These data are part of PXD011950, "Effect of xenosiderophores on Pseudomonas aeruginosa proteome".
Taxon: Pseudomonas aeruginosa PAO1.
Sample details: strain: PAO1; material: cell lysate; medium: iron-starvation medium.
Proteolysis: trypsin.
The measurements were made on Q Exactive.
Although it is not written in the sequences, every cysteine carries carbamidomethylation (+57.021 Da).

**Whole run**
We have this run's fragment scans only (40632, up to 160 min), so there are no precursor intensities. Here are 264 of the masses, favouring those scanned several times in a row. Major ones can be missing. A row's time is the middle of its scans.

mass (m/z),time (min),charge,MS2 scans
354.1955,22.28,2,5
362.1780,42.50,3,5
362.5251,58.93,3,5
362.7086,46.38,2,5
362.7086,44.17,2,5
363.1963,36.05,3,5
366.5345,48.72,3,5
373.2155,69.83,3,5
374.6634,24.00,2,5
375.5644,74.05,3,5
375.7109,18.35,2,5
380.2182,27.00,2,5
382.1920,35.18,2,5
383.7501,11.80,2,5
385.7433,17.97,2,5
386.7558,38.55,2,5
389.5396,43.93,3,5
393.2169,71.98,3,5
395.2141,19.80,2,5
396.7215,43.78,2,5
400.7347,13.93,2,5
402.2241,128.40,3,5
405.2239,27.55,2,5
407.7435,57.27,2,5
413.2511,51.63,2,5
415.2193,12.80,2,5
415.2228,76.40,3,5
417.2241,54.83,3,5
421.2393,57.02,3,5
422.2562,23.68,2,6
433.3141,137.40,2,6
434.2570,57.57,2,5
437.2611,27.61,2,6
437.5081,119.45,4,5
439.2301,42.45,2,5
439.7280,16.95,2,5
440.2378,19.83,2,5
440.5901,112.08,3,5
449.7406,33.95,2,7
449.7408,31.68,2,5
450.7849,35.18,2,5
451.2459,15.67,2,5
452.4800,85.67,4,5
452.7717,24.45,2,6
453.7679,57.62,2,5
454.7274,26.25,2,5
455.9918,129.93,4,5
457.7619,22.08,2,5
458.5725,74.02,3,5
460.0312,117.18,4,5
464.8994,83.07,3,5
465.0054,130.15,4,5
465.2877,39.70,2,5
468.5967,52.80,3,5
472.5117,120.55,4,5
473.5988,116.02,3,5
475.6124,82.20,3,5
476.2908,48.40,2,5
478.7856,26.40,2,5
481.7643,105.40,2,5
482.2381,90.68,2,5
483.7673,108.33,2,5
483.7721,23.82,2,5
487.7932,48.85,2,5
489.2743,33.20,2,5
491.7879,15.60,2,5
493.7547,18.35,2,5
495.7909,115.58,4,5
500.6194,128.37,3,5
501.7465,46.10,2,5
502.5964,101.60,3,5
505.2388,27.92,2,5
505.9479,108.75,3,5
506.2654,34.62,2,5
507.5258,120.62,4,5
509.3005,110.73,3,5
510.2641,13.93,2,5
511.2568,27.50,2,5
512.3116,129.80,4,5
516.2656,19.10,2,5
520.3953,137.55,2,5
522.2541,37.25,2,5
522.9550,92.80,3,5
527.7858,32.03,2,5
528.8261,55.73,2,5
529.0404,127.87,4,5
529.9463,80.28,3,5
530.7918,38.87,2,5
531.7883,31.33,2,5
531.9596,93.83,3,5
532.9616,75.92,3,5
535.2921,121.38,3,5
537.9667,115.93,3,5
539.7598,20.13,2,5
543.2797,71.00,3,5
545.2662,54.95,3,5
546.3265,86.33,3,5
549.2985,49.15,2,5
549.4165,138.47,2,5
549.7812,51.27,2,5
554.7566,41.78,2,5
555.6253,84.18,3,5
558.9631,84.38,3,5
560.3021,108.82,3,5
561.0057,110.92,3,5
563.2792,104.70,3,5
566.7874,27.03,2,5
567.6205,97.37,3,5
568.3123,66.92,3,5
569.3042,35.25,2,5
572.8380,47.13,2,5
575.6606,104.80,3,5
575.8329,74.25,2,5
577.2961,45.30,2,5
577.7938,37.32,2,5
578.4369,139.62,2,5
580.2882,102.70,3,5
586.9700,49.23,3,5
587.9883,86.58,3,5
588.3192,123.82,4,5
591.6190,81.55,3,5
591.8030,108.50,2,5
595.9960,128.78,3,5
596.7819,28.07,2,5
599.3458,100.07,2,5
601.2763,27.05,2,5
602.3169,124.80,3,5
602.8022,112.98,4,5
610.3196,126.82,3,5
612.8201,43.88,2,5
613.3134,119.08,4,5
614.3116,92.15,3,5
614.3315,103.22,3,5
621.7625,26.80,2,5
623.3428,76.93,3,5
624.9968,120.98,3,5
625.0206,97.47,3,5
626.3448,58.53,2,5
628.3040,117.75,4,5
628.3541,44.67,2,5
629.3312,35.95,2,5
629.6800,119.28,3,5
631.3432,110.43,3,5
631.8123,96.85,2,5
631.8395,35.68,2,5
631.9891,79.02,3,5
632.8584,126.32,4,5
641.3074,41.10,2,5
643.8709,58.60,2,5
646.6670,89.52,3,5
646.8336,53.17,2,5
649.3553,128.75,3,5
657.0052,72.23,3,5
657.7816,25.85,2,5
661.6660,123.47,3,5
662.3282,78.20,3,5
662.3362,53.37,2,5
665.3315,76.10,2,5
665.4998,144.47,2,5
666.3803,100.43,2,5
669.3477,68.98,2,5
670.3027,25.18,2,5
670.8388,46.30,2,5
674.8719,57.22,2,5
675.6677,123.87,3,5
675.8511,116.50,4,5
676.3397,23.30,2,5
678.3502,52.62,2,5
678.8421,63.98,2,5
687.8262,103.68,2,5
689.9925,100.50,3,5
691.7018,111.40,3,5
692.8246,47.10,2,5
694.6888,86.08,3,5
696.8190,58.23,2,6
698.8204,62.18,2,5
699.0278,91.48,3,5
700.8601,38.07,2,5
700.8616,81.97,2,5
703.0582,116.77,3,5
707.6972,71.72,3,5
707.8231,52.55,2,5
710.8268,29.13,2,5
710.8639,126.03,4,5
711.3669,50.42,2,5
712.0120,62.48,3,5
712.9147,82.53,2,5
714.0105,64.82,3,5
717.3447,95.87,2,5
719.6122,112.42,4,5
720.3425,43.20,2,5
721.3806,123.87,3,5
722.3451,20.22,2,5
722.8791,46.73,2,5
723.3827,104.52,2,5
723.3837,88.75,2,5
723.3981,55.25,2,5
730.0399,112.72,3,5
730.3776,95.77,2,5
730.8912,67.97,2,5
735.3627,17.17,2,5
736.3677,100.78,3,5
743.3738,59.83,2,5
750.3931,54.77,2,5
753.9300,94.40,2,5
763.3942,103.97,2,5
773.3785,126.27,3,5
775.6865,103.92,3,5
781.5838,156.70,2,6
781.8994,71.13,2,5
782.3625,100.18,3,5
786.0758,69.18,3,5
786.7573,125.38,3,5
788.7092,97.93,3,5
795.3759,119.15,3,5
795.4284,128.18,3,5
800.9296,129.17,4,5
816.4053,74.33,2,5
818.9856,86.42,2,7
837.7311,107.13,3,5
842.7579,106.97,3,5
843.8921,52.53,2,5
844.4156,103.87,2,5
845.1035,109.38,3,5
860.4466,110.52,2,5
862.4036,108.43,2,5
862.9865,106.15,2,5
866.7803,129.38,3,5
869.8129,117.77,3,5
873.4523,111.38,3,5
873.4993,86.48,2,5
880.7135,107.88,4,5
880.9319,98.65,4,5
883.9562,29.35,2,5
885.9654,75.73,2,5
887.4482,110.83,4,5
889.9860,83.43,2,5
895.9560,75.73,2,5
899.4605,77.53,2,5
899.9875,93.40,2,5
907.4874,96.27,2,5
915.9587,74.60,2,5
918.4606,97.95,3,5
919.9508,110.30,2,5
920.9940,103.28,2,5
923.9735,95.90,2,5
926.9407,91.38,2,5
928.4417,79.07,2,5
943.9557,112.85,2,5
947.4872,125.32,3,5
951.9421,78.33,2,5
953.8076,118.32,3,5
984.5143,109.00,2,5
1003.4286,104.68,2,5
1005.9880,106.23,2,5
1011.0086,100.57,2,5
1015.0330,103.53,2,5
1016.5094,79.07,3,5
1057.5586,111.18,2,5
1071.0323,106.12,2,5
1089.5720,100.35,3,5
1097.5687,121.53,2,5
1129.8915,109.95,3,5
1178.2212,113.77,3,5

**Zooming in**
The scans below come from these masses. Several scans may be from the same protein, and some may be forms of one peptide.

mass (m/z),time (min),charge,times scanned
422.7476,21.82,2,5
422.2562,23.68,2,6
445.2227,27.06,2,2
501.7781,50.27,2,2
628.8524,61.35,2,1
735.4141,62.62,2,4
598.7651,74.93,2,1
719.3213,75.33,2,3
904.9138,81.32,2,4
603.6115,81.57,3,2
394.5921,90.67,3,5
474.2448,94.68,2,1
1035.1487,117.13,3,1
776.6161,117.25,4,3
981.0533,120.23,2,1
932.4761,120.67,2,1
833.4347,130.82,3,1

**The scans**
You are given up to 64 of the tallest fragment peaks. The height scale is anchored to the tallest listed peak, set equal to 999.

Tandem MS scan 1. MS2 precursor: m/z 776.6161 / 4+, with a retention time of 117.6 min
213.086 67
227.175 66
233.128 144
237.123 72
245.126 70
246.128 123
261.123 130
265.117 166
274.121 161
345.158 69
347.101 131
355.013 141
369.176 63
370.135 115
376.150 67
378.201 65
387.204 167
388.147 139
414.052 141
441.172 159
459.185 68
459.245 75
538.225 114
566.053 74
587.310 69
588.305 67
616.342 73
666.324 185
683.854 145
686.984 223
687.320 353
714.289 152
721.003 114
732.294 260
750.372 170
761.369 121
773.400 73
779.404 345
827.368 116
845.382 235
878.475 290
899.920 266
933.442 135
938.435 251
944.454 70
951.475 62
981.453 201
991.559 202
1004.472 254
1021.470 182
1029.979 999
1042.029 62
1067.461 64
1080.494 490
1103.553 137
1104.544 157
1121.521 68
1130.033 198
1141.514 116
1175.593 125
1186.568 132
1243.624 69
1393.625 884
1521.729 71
Assignment: SGGADACLLVTPYYNKPTQEGMYQHFR
Reliability: 99%
Protein: 4-hydroxy-tetrahydrodipicolinate synthase (dapA, Q9I4W3)
Fragment annotation: 459.245 is y3, 587.310 is y4, 750.372 is y5, 938.435 is y7, 1067.461 is y8, 1393.625 is y11, 1521.729 is y12, 761.369 is y12^2, 899.920 is y14^2, 981.453 is y15^2, 1029.979 is y16^2, 686.984 is y16^3, 1080.494 is y17^2, 1130.033 is y18^2, 1186.568 is y19^2, 388.147 is b5, 459.185 is b6, 732.294 is b8, 845.382 is b9, 944.454 is b10, 1021.470 is y16-NH3^2, 1121.521 is y18-NH3^2, 370.135 is b5-H2O, 441.172 is b6-H2O, 714.289 is b8-H2O, 827.368 is b9-H2O, 227.175 is internal LL, 233.128 is internal PY-CO, 246.128 is internal CL-CO, 261.123 is internal PY, 274.121 is internal CL, 345.158 is internal ACL, 347.101 is internal DAC, 387.204 is internal CLL, 666.324 is internal PYYNK, 687.320 is y16^3 M+1

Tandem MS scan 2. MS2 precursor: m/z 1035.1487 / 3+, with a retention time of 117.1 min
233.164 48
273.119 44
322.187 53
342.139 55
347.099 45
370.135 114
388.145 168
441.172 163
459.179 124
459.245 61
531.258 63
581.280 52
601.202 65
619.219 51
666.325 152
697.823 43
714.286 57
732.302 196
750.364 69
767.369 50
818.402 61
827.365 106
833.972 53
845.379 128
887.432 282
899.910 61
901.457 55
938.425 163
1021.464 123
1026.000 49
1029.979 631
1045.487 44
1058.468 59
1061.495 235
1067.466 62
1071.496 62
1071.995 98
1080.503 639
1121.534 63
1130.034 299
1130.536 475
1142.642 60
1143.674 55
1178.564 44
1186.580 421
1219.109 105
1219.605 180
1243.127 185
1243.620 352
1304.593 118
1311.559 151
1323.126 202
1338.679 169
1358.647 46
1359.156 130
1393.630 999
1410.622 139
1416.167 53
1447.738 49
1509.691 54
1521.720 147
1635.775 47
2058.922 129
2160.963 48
The same neutral mass as scan 1, in a different charge state and at about the same time. The peaks in common include that scan's y8, y11, y12, y14^2, y16^2, y17^2, y18^2 and y19^2.
Assignment: SGGADACLLVTPYYNKPTQEGMYQHFR
Reliability: 99%
Protein: 4-hydroxy-tetrahydrodipicolinate synthase (dapA, Q9I4W3)
Fragment annotation: 322.187 is y2, 459.245 is y3, 750.364 is y5, 938.425 is y7, 1067.466 is y8, 1393.630 is y11, 1521.720 is y12, 1635.775 is y13, 818.402 is y13^2, 899.910 is y14^2, 2058.922 is y16, 1029.979 is y16^2, 1080.503 is y17^2, 1130.034 is y18^2, 1186.580 is y19^2, 1243.127 is y20^2, 1358.647 is y22^2, 1416.167 is y23^2, 273.119 is b4, 388.145 is b5, 459.179 is b6, 619.219 is b7, 732.302 is b8, 845.379 is b9, 1045.487 is b11, 1323.126 is b24^2, 1021.464 is y16-NH3^2, 1071.496 is y17-H2O^2, 1071.995 is y17-NH3^2, 1121.534 is y18-NH3^2, 370.135 is b5-H2O, 441.172 is b6-H2O, 601.202 is b7-H2O, 714.286 is b8-H2O, 827.365 is b9-H2O, 347.099 is internal DAC, 666.325 is internal PYYNK, 1130.536 is y18^2 M+1, 1243.620 is y20^2 M+1, 1359.156 is y22^2 M+1

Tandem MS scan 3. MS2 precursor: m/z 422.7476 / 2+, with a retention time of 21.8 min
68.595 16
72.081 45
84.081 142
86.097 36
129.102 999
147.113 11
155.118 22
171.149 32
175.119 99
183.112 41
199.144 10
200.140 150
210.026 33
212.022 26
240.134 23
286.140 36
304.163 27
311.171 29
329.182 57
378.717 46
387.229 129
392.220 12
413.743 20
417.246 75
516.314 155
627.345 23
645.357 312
Assignment: AKEVIER
Reliability: 98%
Protein: 4-hydroxy-tetrahydrodipicolinate synthase (dapA, Q9I4W3)
Fragment annotation: 175.119 is y1, 304.163 is y2, 417.246 is y3, 516.314 is y4, 645.357 is y5, 387.229 is y6^2, 200.140 is b2, 329.182 is b3, 627.345 is y5-H2O, 378.717 is y6-NH3^2, 183.112 is b2-NH3, 311.171 is b3-H2O, 413.743 is parent-H2O^2, 72.081 is immonium V, 84.081 is immonium K-NH3, 86.097 is immonium L/I

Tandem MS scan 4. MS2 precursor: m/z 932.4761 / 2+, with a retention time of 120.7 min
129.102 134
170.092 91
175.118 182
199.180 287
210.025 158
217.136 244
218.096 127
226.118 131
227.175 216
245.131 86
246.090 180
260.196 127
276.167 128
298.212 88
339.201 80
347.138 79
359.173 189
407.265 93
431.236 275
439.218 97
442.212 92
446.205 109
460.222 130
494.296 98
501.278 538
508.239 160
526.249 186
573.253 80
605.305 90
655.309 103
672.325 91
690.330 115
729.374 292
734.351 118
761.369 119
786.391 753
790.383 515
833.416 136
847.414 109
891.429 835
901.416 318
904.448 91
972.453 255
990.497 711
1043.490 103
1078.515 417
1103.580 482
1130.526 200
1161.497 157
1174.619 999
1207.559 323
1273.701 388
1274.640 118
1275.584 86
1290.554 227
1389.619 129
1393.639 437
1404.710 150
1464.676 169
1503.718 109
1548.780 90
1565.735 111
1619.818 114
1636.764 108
Assignment: MIAGSMVALVTPFDAQGR
Reliability: 99%
Protein: 4-hydroxy-tetrahydrodipicolinate synthase (dapA, Q9I4W3)
Fragment annotation: 175.118 is y1, 431.236 is y4, 790.383 is y7, 891.429 is y8, 990.497 is y9, 1103.580 is y10, 1174.619 is y11, 1548.780 is y15, 1619.818 is y16, 245.131 is b2, 460.222 is b5, 690.330 is b7, 761.369 is b8, 442.212 is b5-H2O, 573.253 is b6-H2O, 672.325 is b7-H2O, 217.136 is a2, 347.138 is internal AGSM

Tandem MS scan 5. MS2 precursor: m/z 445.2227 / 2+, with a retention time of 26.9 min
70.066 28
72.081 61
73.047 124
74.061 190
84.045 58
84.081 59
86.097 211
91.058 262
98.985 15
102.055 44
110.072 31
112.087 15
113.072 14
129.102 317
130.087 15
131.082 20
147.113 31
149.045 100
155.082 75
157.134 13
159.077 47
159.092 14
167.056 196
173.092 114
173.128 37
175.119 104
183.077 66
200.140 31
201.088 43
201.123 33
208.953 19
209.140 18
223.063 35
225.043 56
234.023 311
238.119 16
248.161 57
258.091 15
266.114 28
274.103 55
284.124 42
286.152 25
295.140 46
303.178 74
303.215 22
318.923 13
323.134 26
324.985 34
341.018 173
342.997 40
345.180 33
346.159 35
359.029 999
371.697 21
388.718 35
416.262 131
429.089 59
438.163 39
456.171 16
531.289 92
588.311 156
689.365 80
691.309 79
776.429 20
Assignment: EATGDLQR
Reliability: 99%
Protein: 4-hydroxy-tetrahydrodipicolinate synthase (dapA, Q9I4W3)
Fragment annotation: 175.119 is y1, 303.178 is y2, 416.262 is y3, 531.289 is y4, 588.311 is y5, 689.365 is y6, 345.180 is y6^2, 201.088 is b2, 286.152 is y2-NH3, 371.697 is y7-H2O^2, 183.077 is b2-H2O, 284.124 is b3-H2O, 456.171 is b5-H2O, 102.055 is a1, 173.092 is a2, 274.103 is internal TGD, 74.061 is immonium T, 84.045 is immonium E-H2O, 86.097 is immonium L/I, 112.087 is immonium R-NH3

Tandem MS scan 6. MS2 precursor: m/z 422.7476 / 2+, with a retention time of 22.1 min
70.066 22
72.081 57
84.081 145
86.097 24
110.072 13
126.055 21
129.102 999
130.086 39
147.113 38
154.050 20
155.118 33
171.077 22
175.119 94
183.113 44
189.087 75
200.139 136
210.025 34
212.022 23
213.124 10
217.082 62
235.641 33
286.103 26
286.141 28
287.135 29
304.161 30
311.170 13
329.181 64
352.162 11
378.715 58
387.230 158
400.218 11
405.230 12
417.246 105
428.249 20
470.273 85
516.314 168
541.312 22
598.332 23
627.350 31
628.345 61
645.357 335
The same precursor as scan 3 and at about the same time. Shared peaks include scan 3's b2, b3, y1, y2, y3, y4, y5 and y6^2.
Assignment: AKEVIER
Reliability: 95%
Protein: 4-hydroxy-tetrahydrodipicolinate synthase (dapA, Q9I4W3)
Fragment annotation: 175.119 is y1, 304.161 is y2, 417.246 is y3, 516.314 is y4, 645.357 is y5, 387.230 is y6^2, 200.139 is b2, 329.181 is b3, 428.249 is b4, 287.135 is y2-NH3, 400.218 is y3-NH3, 627.350 is y5-H2O, 378.715 is y6-NH3^2, 183.113 is b2-NH3, 311.170 is b3-H2O, 72.081 is immonium V, 84.081 is immonium K-NH3, 86.097 is immonium L/I

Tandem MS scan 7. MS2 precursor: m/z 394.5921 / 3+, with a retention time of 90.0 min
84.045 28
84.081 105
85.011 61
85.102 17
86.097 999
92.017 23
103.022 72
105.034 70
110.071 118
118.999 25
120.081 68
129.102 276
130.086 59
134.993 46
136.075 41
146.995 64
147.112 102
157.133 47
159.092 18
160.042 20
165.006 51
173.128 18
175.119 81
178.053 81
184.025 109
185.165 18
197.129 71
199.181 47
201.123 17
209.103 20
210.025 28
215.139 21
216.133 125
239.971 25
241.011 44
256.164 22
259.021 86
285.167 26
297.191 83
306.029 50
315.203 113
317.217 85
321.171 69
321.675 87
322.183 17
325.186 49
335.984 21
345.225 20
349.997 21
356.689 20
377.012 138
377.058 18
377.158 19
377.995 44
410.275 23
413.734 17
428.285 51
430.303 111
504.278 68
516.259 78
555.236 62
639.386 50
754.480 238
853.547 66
Assignment: LSKVPNIIGIK
Reliability: 99%
Protein: 4-hydroxy-tetrahydrodipicolinate synthase (dapA, Q9I4W3)
Fragment annotation: 147.112 is y1, 317.217 is y3, 430.303 is y4, 754.480 is y7, 853.547 is y8, 201.123 is b2, 428.285 is b4, 639.386 is b6, 129.102 is y1-H2O, 130.086 is y1-NH3, 410.275 is b4-H2O, 173.128 is a2, 297.191 is internal SKV-H2O, 315.203 is internal SKV, 325.186 is internal PNI, 84.081 is immonium K-NH3, 86.097 is immonium L/I

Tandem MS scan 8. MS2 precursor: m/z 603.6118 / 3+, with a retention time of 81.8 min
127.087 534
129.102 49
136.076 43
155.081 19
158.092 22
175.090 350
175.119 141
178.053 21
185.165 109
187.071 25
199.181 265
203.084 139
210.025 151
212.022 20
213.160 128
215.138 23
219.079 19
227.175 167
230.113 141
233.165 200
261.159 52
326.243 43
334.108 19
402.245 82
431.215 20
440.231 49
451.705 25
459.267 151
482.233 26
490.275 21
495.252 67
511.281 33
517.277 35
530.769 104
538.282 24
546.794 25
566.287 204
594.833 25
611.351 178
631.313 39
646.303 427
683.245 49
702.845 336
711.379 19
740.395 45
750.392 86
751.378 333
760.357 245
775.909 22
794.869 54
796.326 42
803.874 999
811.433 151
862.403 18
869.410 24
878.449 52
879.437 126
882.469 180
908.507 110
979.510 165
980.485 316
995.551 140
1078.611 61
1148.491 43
Assignment: AMSDLCAAAMRGDAAAAR
Reliability: 99%
Protein: 4-hydroxy-tetrahydrodipicolinate synthase (dapA, Q9I4W3)
Fragment annotation: 175.119 is y1, 459.267 is y5, 631.313 is y7, 495.252 is y10^2, 530.769 is y11^2, 566.287 is y12^2, 646.303 is y13^2, 702.845 is y14^2, 760.357 is y15^2, 803.874 is y16^2, 203.084 is b2, 158.092 is y1-NH3, 794.869 is y16-H2O^2, 175.090 is a2, 187.071 is internal DA, 219.079 is internal MS, 334.108 is internal MSD

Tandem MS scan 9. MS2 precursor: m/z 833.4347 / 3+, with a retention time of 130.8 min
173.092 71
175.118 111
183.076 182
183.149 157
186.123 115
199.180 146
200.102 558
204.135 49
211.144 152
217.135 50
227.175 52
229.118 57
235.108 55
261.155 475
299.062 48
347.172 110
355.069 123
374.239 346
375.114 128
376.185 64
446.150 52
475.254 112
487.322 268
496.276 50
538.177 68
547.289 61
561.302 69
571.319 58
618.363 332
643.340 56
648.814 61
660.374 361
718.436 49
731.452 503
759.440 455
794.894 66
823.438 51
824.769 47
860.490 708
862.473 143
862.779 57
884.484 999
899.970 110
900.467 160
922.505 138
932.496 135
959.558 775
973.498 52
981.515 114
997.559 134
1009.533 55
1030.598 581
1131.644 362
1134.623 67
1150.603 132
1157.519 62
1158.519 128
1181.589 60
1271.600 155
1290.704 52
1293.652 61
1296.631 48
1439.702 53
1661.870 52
Assignment: VGKDFLVYSGDDATAVELMLLGGK
Reliability: 99%
Protein: 4-hydroxy-tetrahydrodipicolinate synthase (dapA, Q9I4W3)
Fragment annotation: 204.135 is y2, 261.155 is y3, 374.239 is y4, 487.322 is y5, 618.363 is y6, 731.452 is y7, 860.490 is y8, 959.558 is y9, 1030.598 is y10, 1131.644 is y11, 547.289 is b5, 660.374 is b6, 759.440 is b7, 922.505 is b8, 1009.533 is b9, 1181.589 is b11, 1296.631 is b12, 648.814 is b12^2, 186.123 is y2-H2O, 643.340 is b6-NH3, 173.092 is internal AT, 199.180 is internal LL-CO, 227.175 is internal LL, 229.118 is internal VE, 375.114 is internal SGDD, 376.185 is internal DFL, 475.254 is internal DFLV

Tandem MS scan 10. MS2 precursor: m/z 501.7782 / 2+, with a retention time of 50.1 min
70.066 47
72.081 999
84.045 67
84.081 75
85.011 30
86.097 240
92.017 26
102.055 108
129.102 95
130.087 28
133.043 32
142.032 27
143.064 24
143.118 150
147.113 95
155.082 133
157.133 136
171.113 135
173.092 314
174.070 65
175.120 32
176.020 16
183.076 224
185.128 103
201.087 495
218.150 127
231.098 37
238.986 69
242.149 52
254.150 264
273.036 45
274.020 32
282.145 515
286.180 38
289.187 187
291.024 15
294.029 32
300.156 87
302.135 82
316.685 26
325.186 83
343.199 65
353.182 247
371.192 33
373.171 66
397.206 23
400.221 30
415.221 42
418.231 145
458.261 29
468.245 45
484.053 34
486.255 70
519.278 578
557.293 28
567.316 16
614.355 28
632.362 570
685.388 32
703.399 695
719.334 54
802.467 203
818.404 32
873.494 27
Assignment: EAVALTEAAK
Reliability: 99%
Protein: 4-hydroxy-tetrahydrodipicolinate synthase (dapA, Q9I4W3)
Fragment annotation: 147.113 is y1, 218.150 is y2, 289.187 is y3, 418.231 is y4, 519.278 is y5, 632.362 is y6, 316.685 is y6^2, 703.399 is y7, 802.467 is y8, 201.087 is b2, 300.156 is b3, 371.192 is b4, 129.102 is y1-H2O, 130.087 is y1-NH3, 400.221 is y4-H2O, 614.355 is y6-H2O, 685.388 is y7-H2O, 343.199 is y7-H2O^2, 183.076 is b2-H2O, 282.145 is b3-H2O, 353.182 is b4-H2O, 567.316 is b6-H2O, 102.055 is a1, 173.092 is a2, 143.118 is internal AV-CO, 157.133 is internal AL-CO, 171.113 is internal AV, 185.128 is internal AL, 231.098 is internal TE, 242.149 is internal AVA, 302.135 is internal TEA, 373.171 is internal TEAA, 415.221 is internal ALTE, 72.081 is immonium V, 84.045 is immonium E-H2O, 84.081 is immonium K-NH3, 86.097 is immonium L/I

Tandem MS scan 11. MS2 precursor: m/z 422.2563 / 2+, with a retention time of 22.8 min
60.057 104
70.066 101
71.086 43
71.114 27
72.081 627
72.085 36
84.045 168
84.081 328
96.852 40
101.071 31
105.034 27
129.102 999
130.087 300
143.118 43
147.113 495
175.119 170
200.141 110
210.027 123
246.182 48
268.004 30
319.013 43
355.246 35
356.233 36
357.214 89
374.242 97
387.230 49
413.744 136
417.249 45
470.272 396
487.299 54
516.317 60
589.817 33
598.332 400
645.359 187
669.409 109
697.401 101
Assignment: RVVDQVK
Reliability: 98%
Protein: 4-hydroxy-tetrahydrodipicolinate synthase (dapA, Q9I4W3)
Fragment annotation: 147.113 is y1, 246.182 is y2, 374.242 is y3, 355.246 is b3, 470.272 is b4, 598.332 is b5, 697.401 is b6, 129.102 is y1-H2O, 130.087 is y1-NH3, 356.233 is y3-H2O, 357.214 is y3-NH3, 669.409 is a6, 413.744 is parent-NH3^2, 72.081 is immonium V, 84.045 is immonium Q-NH3, 84.081 is immonium K-NH3, 101.071 is immonium Q

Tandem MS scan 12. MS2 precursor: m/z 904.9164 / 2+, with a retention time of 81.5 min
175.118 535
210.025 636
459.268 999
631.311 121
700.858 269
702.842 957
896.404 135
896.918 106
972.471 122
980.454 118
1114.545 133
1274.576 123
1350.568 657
Same neutral mass as scan 8, at another charge and at about the same time. The peaks in common include scan 8's y1, y5, y7 and y14^2.
Assignment: AMSDLCAAAMRGDAAAAR
Reliability: 60%
Protein: 4-hydroxy-tetrahydrodipicolinate synthase (dapA, Q9I4W3), if the peptide is right
Fragment annotation: 175.118 is y1, 459.268 is y5, 631.311 is y7, 702.842 is y14^2, 1350.568 is b13, 972.471 is y10-NH3, 1114.545 is y12-NH3, 1274.576 is y13-NH3, 896.404 is parent-NH3^2

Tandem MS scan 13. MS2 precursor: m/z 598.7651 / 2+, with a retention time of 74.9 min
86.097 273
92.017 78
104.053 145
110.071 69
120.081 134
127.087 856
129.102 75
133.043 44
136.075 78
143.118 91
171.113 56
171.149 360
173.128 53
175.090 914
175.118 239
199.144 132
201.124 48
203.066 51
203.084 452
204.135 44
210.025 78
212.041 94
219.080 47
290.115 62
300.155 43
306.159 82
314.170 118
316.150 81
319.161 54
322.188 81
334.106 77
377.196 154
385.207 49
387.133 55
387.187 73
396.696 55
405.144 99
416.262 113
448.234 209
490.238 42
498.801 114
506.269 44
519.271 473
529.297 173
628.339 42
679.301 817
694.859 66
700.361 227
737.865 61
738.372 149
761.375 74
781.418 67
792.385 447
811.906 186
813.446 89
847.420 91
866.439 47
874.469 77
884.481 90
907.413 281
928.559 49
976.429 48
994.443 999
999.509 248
Relative to scan 8, the neutral mass is about 612.30 Da lighter. Recurring here: that scan's b2 and y1. Shifted by that mass, divided by the ion's charge: scan 8's y14^2 to 396.696 (y7^2 here).
Assignment: AMSDLCAAAMR
Reliability: 99%
Protein: 4-hydroxy-tetrahydrodipicolinate synthase (dapA, Q9I4W3)
Fragment annotation: 175.118 is y1, 306.159 is y2, 377.196 is y3, 448.234 is y4, 519.271 is y5, 679.301 is y6, 792.385 is y7, 396.696 is y7^2, 907.413 is y8, 994.443 is y9, 203.084 is b2, 290.115 is b3, 405.144 is b4, 976.429 is y9-H2O, 387.133 is b4-H2O, 175.090 is a2, 203.066 is internal SD, 219.080 is internal MS, 316.150 is internal SDL, 334.106 is internal MSD, 86.097 is immonium L/I, 104.053 is immonium M, 133.043 is immonium C(cam)

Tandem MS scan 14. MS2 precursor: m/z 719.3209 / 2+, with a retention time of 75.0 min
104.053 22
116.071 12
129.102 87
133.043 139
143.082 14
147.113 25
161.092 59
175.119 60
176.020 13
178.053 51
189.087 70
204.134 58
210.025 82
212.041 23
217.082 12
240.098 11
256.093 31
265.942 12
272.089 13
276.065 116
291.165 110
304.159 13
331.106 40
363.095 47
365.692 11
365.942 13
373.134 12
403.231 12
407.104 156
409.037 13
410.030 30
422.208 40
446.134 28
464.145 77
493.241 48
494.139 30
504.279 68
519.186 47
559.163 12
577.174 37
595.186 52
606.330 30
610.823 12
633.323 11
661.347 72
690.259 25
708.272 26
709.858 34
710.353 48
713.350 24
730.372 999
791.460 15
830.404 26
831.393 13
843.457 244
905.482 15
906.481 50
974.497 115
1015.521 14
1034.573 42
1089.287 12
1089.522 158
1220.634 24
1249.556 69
Assignment: TSCDMLPETVER
Reliability: 99%
Protein: 4-hydroxy-tetrahydrodipicolinate synthase (dapA, Q9I4W3)
Fragment annotation: 175.119 is y1, 304.159 is y2, 403.231 is y3, 504.279 is y4, 633.323 is y5, 730.372 is y6, 365.692 is y6^2, 843.457 is y7, 974.497 is y8, 1089.522 is y9, 1249.556 is y10, 189.087 is b2, 464.145 is b4, 595.186 is b5, 708.272 is b6, 713.350 is y6-NH3, 331.106 is b3-H2O, 446.134 is b4-H2O, 577.174 is b5-H2O, 690.259 is b6-H2O, 161.092 is a2, 276.065 is internal CD, 363.095 is internal SCD, 407.104 is internal CDM, 494.139 is internal SCDM, 104.053 is immonium M, 133.043 is immonium C(cam)
Probably co-isolated: DTGEKDALIAMSGK [z=2] - 147.113 is y1, 204.134 is y2, 217.082 is b2, 291.165 is y3, 422.208 is y4, 493.241 is y5, 606.330 is y6, 905.482 is y9

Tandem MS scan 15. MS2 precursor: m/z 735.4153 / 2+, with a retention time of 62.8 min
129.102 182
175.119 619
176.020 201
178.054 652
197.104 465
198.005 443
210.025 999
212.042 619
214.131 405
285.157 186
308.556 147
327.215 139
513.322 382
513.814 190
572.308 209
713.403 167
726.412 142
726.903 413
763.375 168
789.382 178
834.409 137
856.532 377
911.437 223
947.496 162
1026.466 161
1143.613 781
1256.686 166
Assignment: GRIPVIAGTGANSTR
Reliability: 90%
Protein: 4-hydroxy-tetrahydrodipicolinate synthase (dapA, Q9I4W3)
Fragment annotation: 175.119 is y1, 763.375 is y8, 834.409 is y9, 947.496 is y10, 1143.613 is y12, 572.308 is y12^2, 1256.686 is y13, 214.131 is b2, 327.215 is b3, 197.104 is b2-NH3, 726.412 is parent-H2O^2, 726.903 is parent-NH3^2

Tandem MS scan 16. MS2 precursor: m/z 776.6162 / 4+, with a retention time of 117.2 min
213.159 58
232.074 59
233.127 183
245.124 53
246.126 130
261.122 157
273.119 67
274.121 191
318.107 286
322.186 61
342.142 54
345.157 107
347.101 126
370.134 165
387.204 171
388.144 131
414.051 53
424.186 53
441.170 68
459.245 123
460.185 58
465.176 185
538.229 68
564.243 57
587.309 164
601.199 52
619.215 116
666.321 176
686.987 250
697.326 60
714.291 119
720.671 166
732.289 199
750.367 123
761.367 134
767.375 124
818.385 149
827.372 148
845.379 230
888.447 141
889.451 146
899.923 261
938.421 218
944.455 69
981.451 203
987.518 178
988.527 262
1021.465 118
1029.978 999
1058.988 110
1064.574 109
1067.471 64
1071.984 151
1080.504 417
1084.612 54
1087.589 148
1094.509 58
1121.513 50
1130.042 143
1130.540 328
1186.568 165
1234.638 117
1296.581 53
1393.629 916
Same precursor as scan 1 and at about the same time. The peaks in common include scan 1's y12^2, y14^2, y15^2, y16^2, y16^3, y17^2, y18^2 and y19^2.
Assignment: SGGADACLLVTPYYNKPTQEGMYQHFR
Reliability: 99%
Protein: 4-hydroxy-tetrahydrodipicolinate synthase (dapA, Q9I4W3)
Fragment annotation: 322.186 is y2, 459.245 is y3, 587.309 is y4, 750.367 is y5, 938.421 is y7, 1067.471 is y8, 1296.581 is y10, 1393.629 is y11, 697.326 is y11^2, 761.367 is y12^2, 818.385 is y13^2, 899.923 is y14^2, 981.451 is y15^2, 1029.978 is y16^2, 686.987 is y16^3, 1080.504 is y17^2, 720.671 is y17^3, 1130.042 is y18^2, 1186.568 is y19^2, 273.119 is b4, 388.144 is b5, 619.215 is b7, 732.289 is b8, 845.379 is b9, 944.455 is b10, 1021.465 is y16-NH3^2, 1071.984 is y17-NH3^2, 1121.513 is y18-NH3^2, 370.134 is b5-H2O, 441.170 is b6-H2O, 601.199 is b7-H2O, 714.291 is b8-H2O, 827.372 is b9-H2O, 245.124 is a4, 213.159 is internal LV, 232.074 is internal AC, 233.127 is internal PY-CO, 246.126 is internal CL-CO, 261.122 is internal PY, 274.121 is internal CL, 345.157 is internal ACL, 347.101 is internal DAC, 387.204 is internal CLL, 424.186 is internal PYY, 460.185 is internal DACL, 538.229 is internal PYYN, 666.321 is internal PYYNK, 1130.540 is y18^2 M+1

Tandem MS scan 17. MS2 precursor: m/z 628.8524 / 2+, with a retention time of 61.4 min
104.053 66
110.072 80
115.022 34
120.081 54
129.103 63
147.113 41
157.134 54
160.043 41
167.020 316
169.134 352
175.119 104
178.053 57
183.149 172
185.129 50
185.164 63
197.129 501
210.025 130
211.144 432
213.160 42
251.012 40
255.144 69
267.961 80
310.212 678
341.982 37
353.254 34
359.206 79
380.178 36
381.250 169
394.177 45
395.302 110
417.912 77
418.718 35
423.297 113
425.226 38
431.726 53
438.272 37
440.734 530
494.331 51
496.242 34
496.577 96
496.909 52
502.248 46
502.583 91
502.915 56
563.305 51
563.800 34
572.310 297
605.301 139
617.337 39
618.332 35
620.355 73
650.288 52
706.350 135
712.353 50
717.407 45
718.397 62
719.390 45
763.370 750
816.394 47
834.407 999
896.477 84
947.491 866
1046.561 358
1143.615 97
Against scan 15, the neutral mass is about 213.13 Da lighter. Shared peaks include that scan's y1, y8, y9, y10, y12 and y12^2.
Assignment: IPVIAGTGANSTR
Reliability: 99%
Protein: 4-hydroxy-tetrahydrodipicolinate synthase (dapA, Q9I4W3)
Fragment annotation: 175.119 is y1, 605.301 is y6, 706.350 is y7, 763.370 is y8, 834.407 is y9, 947.491 is y10, 1046.561 is y11, 1143.615 is y12, 572.310 is y12^2, 211.144 is b2, 310.212 is b3, 423.297 is b4, 494.331 is b5, 816.394 is y9-H2O, 563.305 is y12-H2O^2, 563.800 is y12-NH3^2, 183.149 is a2, 395.302 is a4, 157.134 is internal IA-CO, 169.134 is internal PV-CO, 185.129 is internal IA, 185.164 is internal VI-CO, 197.129 is internal PV, 213.160 is internal VI, 381.250 is internal PVIA, 438.272 is internal PVIAG

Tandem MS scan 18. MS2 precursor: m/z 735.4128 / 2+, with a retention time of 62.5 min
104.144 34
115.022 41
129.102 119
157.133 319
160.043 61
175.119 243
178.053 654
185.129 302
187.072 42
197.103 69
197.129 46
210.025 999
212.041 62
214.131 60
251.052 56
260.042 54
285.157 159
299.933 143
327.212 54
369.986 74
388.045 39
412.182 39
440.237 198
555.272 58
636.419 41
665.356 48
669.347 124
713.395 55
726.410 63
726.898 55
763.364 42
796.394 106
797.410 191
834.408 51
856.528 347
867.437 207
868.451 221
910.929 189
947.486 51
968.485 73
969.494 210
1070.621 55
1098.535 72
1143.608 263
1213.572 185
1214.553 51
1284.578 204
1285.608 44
Same precursor as scan 15 and at about the same time. The peaks in common include that scan's b2, b3, y1, y8, y9, y10 and y12.
Assignment: GRIPVIAGTGANSTR
Reliability: 90%
Protein: 4-hydroxy-tetrahydrodipicolinate synthase (dapA, Q9I4W3)
Fragment annotation: 175.119 is y1, 763.364 is y8, 834.408 is y9, 947.486 is y10, 1143.608 is y12, 214.131 is b2, 327.212 is b3, 636.419 is b6, 197.103 is b2-NH3, 726.410 is parent-H2O^2, 726.898 is parent-NH3^2

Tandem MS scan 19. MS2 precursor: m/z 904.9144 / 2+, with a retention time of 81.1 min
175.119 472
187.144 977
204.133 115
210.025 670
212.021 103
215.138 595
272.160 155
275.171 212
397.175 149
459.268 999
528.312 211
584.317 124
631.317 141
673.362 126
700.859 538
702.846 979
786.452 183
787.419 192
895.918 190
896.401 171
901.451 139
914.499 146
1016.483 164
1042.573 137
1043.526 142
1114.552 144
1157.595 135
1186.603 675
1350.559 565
Same neutral mass as scan 8, at another charge. The peaks in common include that scan's y1, y5, y7 and y14^2.
Assignment: AMSDLCAAAMRGDAAAAR
Reliability: 90%
Protein: 4-hydroxy-tetrahydrodipicolinate synthase (dapA, Q9I4W3)
Fragment annotation: 175.119 is y1, 459.268 is y5, 631.317 is y7, 787.419 is y8, 702.846 is y14^2, 1350.559 is b13, 1114.552 is y12-NH3, 895.918 is parent-H2O^2, 896.401 is parent-NH3^2

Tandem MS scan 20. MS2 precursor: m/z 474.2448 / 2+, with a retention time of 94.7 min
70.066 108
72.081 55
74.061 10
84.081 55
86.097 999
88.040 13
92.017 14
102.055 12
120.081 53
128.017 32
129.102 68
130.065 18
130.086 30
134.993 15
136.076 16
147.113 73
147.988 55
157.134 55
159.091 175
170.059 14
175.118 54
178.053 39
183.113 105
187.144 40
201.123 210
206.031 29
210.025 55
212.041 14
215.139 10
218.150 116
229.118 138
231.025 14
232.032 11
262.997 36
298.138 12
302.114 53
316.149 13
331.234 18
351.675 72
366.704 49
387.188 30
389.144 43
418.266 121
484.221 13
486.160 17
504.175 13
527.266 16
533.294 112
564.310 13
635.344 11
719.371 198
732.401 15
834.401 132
Assignment: LDWDSLAK
Reliability: 99%
Protein: 4-hydroxy-tetrahydrodipicolinate synthase (dapA, Q9I4W3)
Fragment annotation: 147.113 is y1, 218.150 is y2, 331.234 is y3, 418.266 is y4, 533.294 is y5, 719.371 is y6, 834.401 is y7, 229.118 is b2, 129.102 is y1-H2O, 130.086 is y1-NH3, 351.675 is y6-NH3^2, 201.123 is a2, 298.138 is internal DSL-H2O, 302.114 is internal DW, 316.149 is internal DSL, 387.188 is internal DSLA, 389.144 is internal WDS, 504.175 is internal DWDS, 84.081 is immonium K-NH3, 86.097 is immonium L/I, 88.040 is immonium D, 159.091 is immonium W

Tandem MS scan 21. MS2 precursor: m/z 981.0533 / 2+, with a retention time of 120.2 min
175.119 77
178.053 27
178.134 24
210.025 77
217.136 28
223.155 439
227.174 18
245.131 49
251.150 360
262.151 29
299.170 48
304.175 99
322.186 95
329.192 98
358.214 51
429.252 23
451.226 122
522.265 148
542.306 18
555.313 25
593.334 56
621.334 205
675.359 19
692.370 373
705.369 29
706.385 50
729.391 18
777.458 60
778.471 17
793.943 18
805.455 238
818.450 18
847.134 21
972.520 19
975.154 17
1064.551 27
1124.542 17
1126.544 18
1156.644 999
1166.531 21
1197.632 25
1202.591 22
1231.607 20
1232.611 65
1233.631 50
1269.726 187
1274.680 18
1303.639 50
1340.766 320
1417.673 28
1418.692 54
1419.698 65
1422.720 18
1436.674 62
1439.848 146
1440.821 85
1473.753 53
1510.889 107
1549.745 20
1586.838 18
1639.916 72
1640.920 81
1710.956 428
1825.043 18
Assignment: HIAEAVAIPQILYNVPGR
Reliability: 99%
Protein: 4-hydroxy-tetrahydrodipicolinate synthase (dapA, Q9I4W3)
Fragment annotation: 175.119 is y1, 329.192 is y3, 542.306 is y5, 705.369 is y6, 818.450 is y7, 1156.644 is y10, 1269.726 is y11, 1340.766 is y12, 1639.916 is y15, 1710.956 is y16, 251.150 is b2, 322.186 is b3, 451.226 is b4, 522.265 is b5, 621.334 is b6, 692.370 is b7, 805.455 is b8, 304.175 is b3-H2O, 223.155 is a2, 777.458 is a8, 227.174 is internal IL, 729.391 is internal PQILYN, 1640.920 is y15 M+1

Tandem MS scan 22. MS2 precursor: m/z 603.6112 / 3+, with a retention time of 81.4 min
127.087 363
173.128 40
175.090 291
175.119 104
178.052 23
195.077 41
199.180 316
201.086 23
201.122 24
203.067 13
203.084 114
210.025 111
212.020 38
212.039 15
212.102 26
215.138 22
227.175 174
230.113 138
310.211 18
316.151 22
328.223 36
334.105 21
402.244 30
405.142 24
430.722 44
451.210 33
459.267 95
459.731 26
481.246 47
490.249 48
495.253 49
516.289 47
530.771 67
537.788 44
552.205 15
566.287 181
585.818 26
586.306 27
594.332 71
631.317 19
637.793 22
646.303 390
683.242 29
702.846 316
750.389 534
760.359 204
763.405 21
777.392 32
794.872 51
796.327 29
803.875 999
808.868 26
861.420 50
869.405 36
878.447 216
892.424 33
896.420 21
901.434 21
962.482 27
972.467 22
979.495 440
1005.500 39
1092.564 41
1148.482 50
Same precursor as scan 8 and at about the same time. Recurring here: that scan's y7, y10^2, y11^2, y12^2, y13^2, y14^2, y15^2 and y16^2.
Assignment: AMSDLCAAAMRGDAAAAR
Reliability: 99%
Protein: 4-hydroxy-tetrahydrodipicolinate synthase (dapA, Q9I4W3)
Fragment annotation: 175.119 is y1, 459.267 is y5, 631.317 is y7, 459.731 is y9^2, 495.253 is y10^2, 530.771 is y11^2, 566.287 is y12^2, 646.303 is y13^2, 702.846 is y14^2, 760.359 is y15^2, 803.875 is y16^2, 869.405 is y17^2, 203.084 is b2, 405.142 is b4, 901.434 is y9-NH3, 972.467 is y10-NH3, 637.793 is y13-NH3^2, 794.872 is y16-H2O^2, 175.090 is a2, 203.067 is internal SD, 316.151 is internal SDL, 334.105 is internal MSD
Probably co-isolated: LLTQFSNNIR [z=2] - 227.175 is b2, 328.223 is b3, 402.244 is y3, 516.289 is y4, 750.389 is y6, 878.447 is y7, 979.495 is y8

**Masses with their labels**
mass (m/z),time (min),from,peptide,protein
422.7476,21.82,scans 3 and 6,AKEVIER,dapA
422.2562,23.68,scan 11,RVVDQVK,dapA
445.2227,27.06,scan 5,EATGDLQR,dapA
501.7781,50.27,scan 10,EAVALTEAAK,dapA
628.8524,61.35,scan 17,IPVIAGTGANSTR,dapA
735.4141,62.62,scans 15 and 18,GRIPVIAGTGANSTR,dapA
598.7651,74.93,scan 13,AMSDLCAAAMR,dapA
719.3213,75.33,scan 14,TSCDMLPETVER,dapA
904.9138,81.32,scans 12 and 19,AMSDLCAAAMRGDAAAAR,dapA
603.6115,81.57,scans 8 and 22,AMSDLCAAAMRGDAAAAR,dapA
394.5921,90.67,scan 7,LSKVPNIIGIK,dapA
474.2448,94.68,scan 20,LDWDSLAK,dapA
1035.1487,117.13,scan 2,SGGADACLLVTPYYNKPTQEGMYQHFR,dapA
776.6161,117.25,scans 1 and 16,SGGADACLLVTPYYNKPTQEGMYQHFR,dapA
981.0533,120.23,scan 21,HIAEAVAIPQILYNVPGR,dapA
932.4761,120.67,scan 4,MIAGSMVALVTPFDAQGR,dapA
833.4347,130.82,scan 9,VGKDFLVYSGDDATAVELMLLGGK,dapA

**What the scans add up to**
- Scans 1, 2, 3, 4, 5, 6, 7, 8, 9, 10, 11, 13, 14, 15, 16, 17, 18, 19, 20, 21 and 22: 15 peptides of 4-hydroxy-tetrahydrodipicolinate synthase (dapA, Q9I4W3). These scans cover residues 1-26, 62-200 and 213-230 of its 292 residues. Scan 12 may belong here too.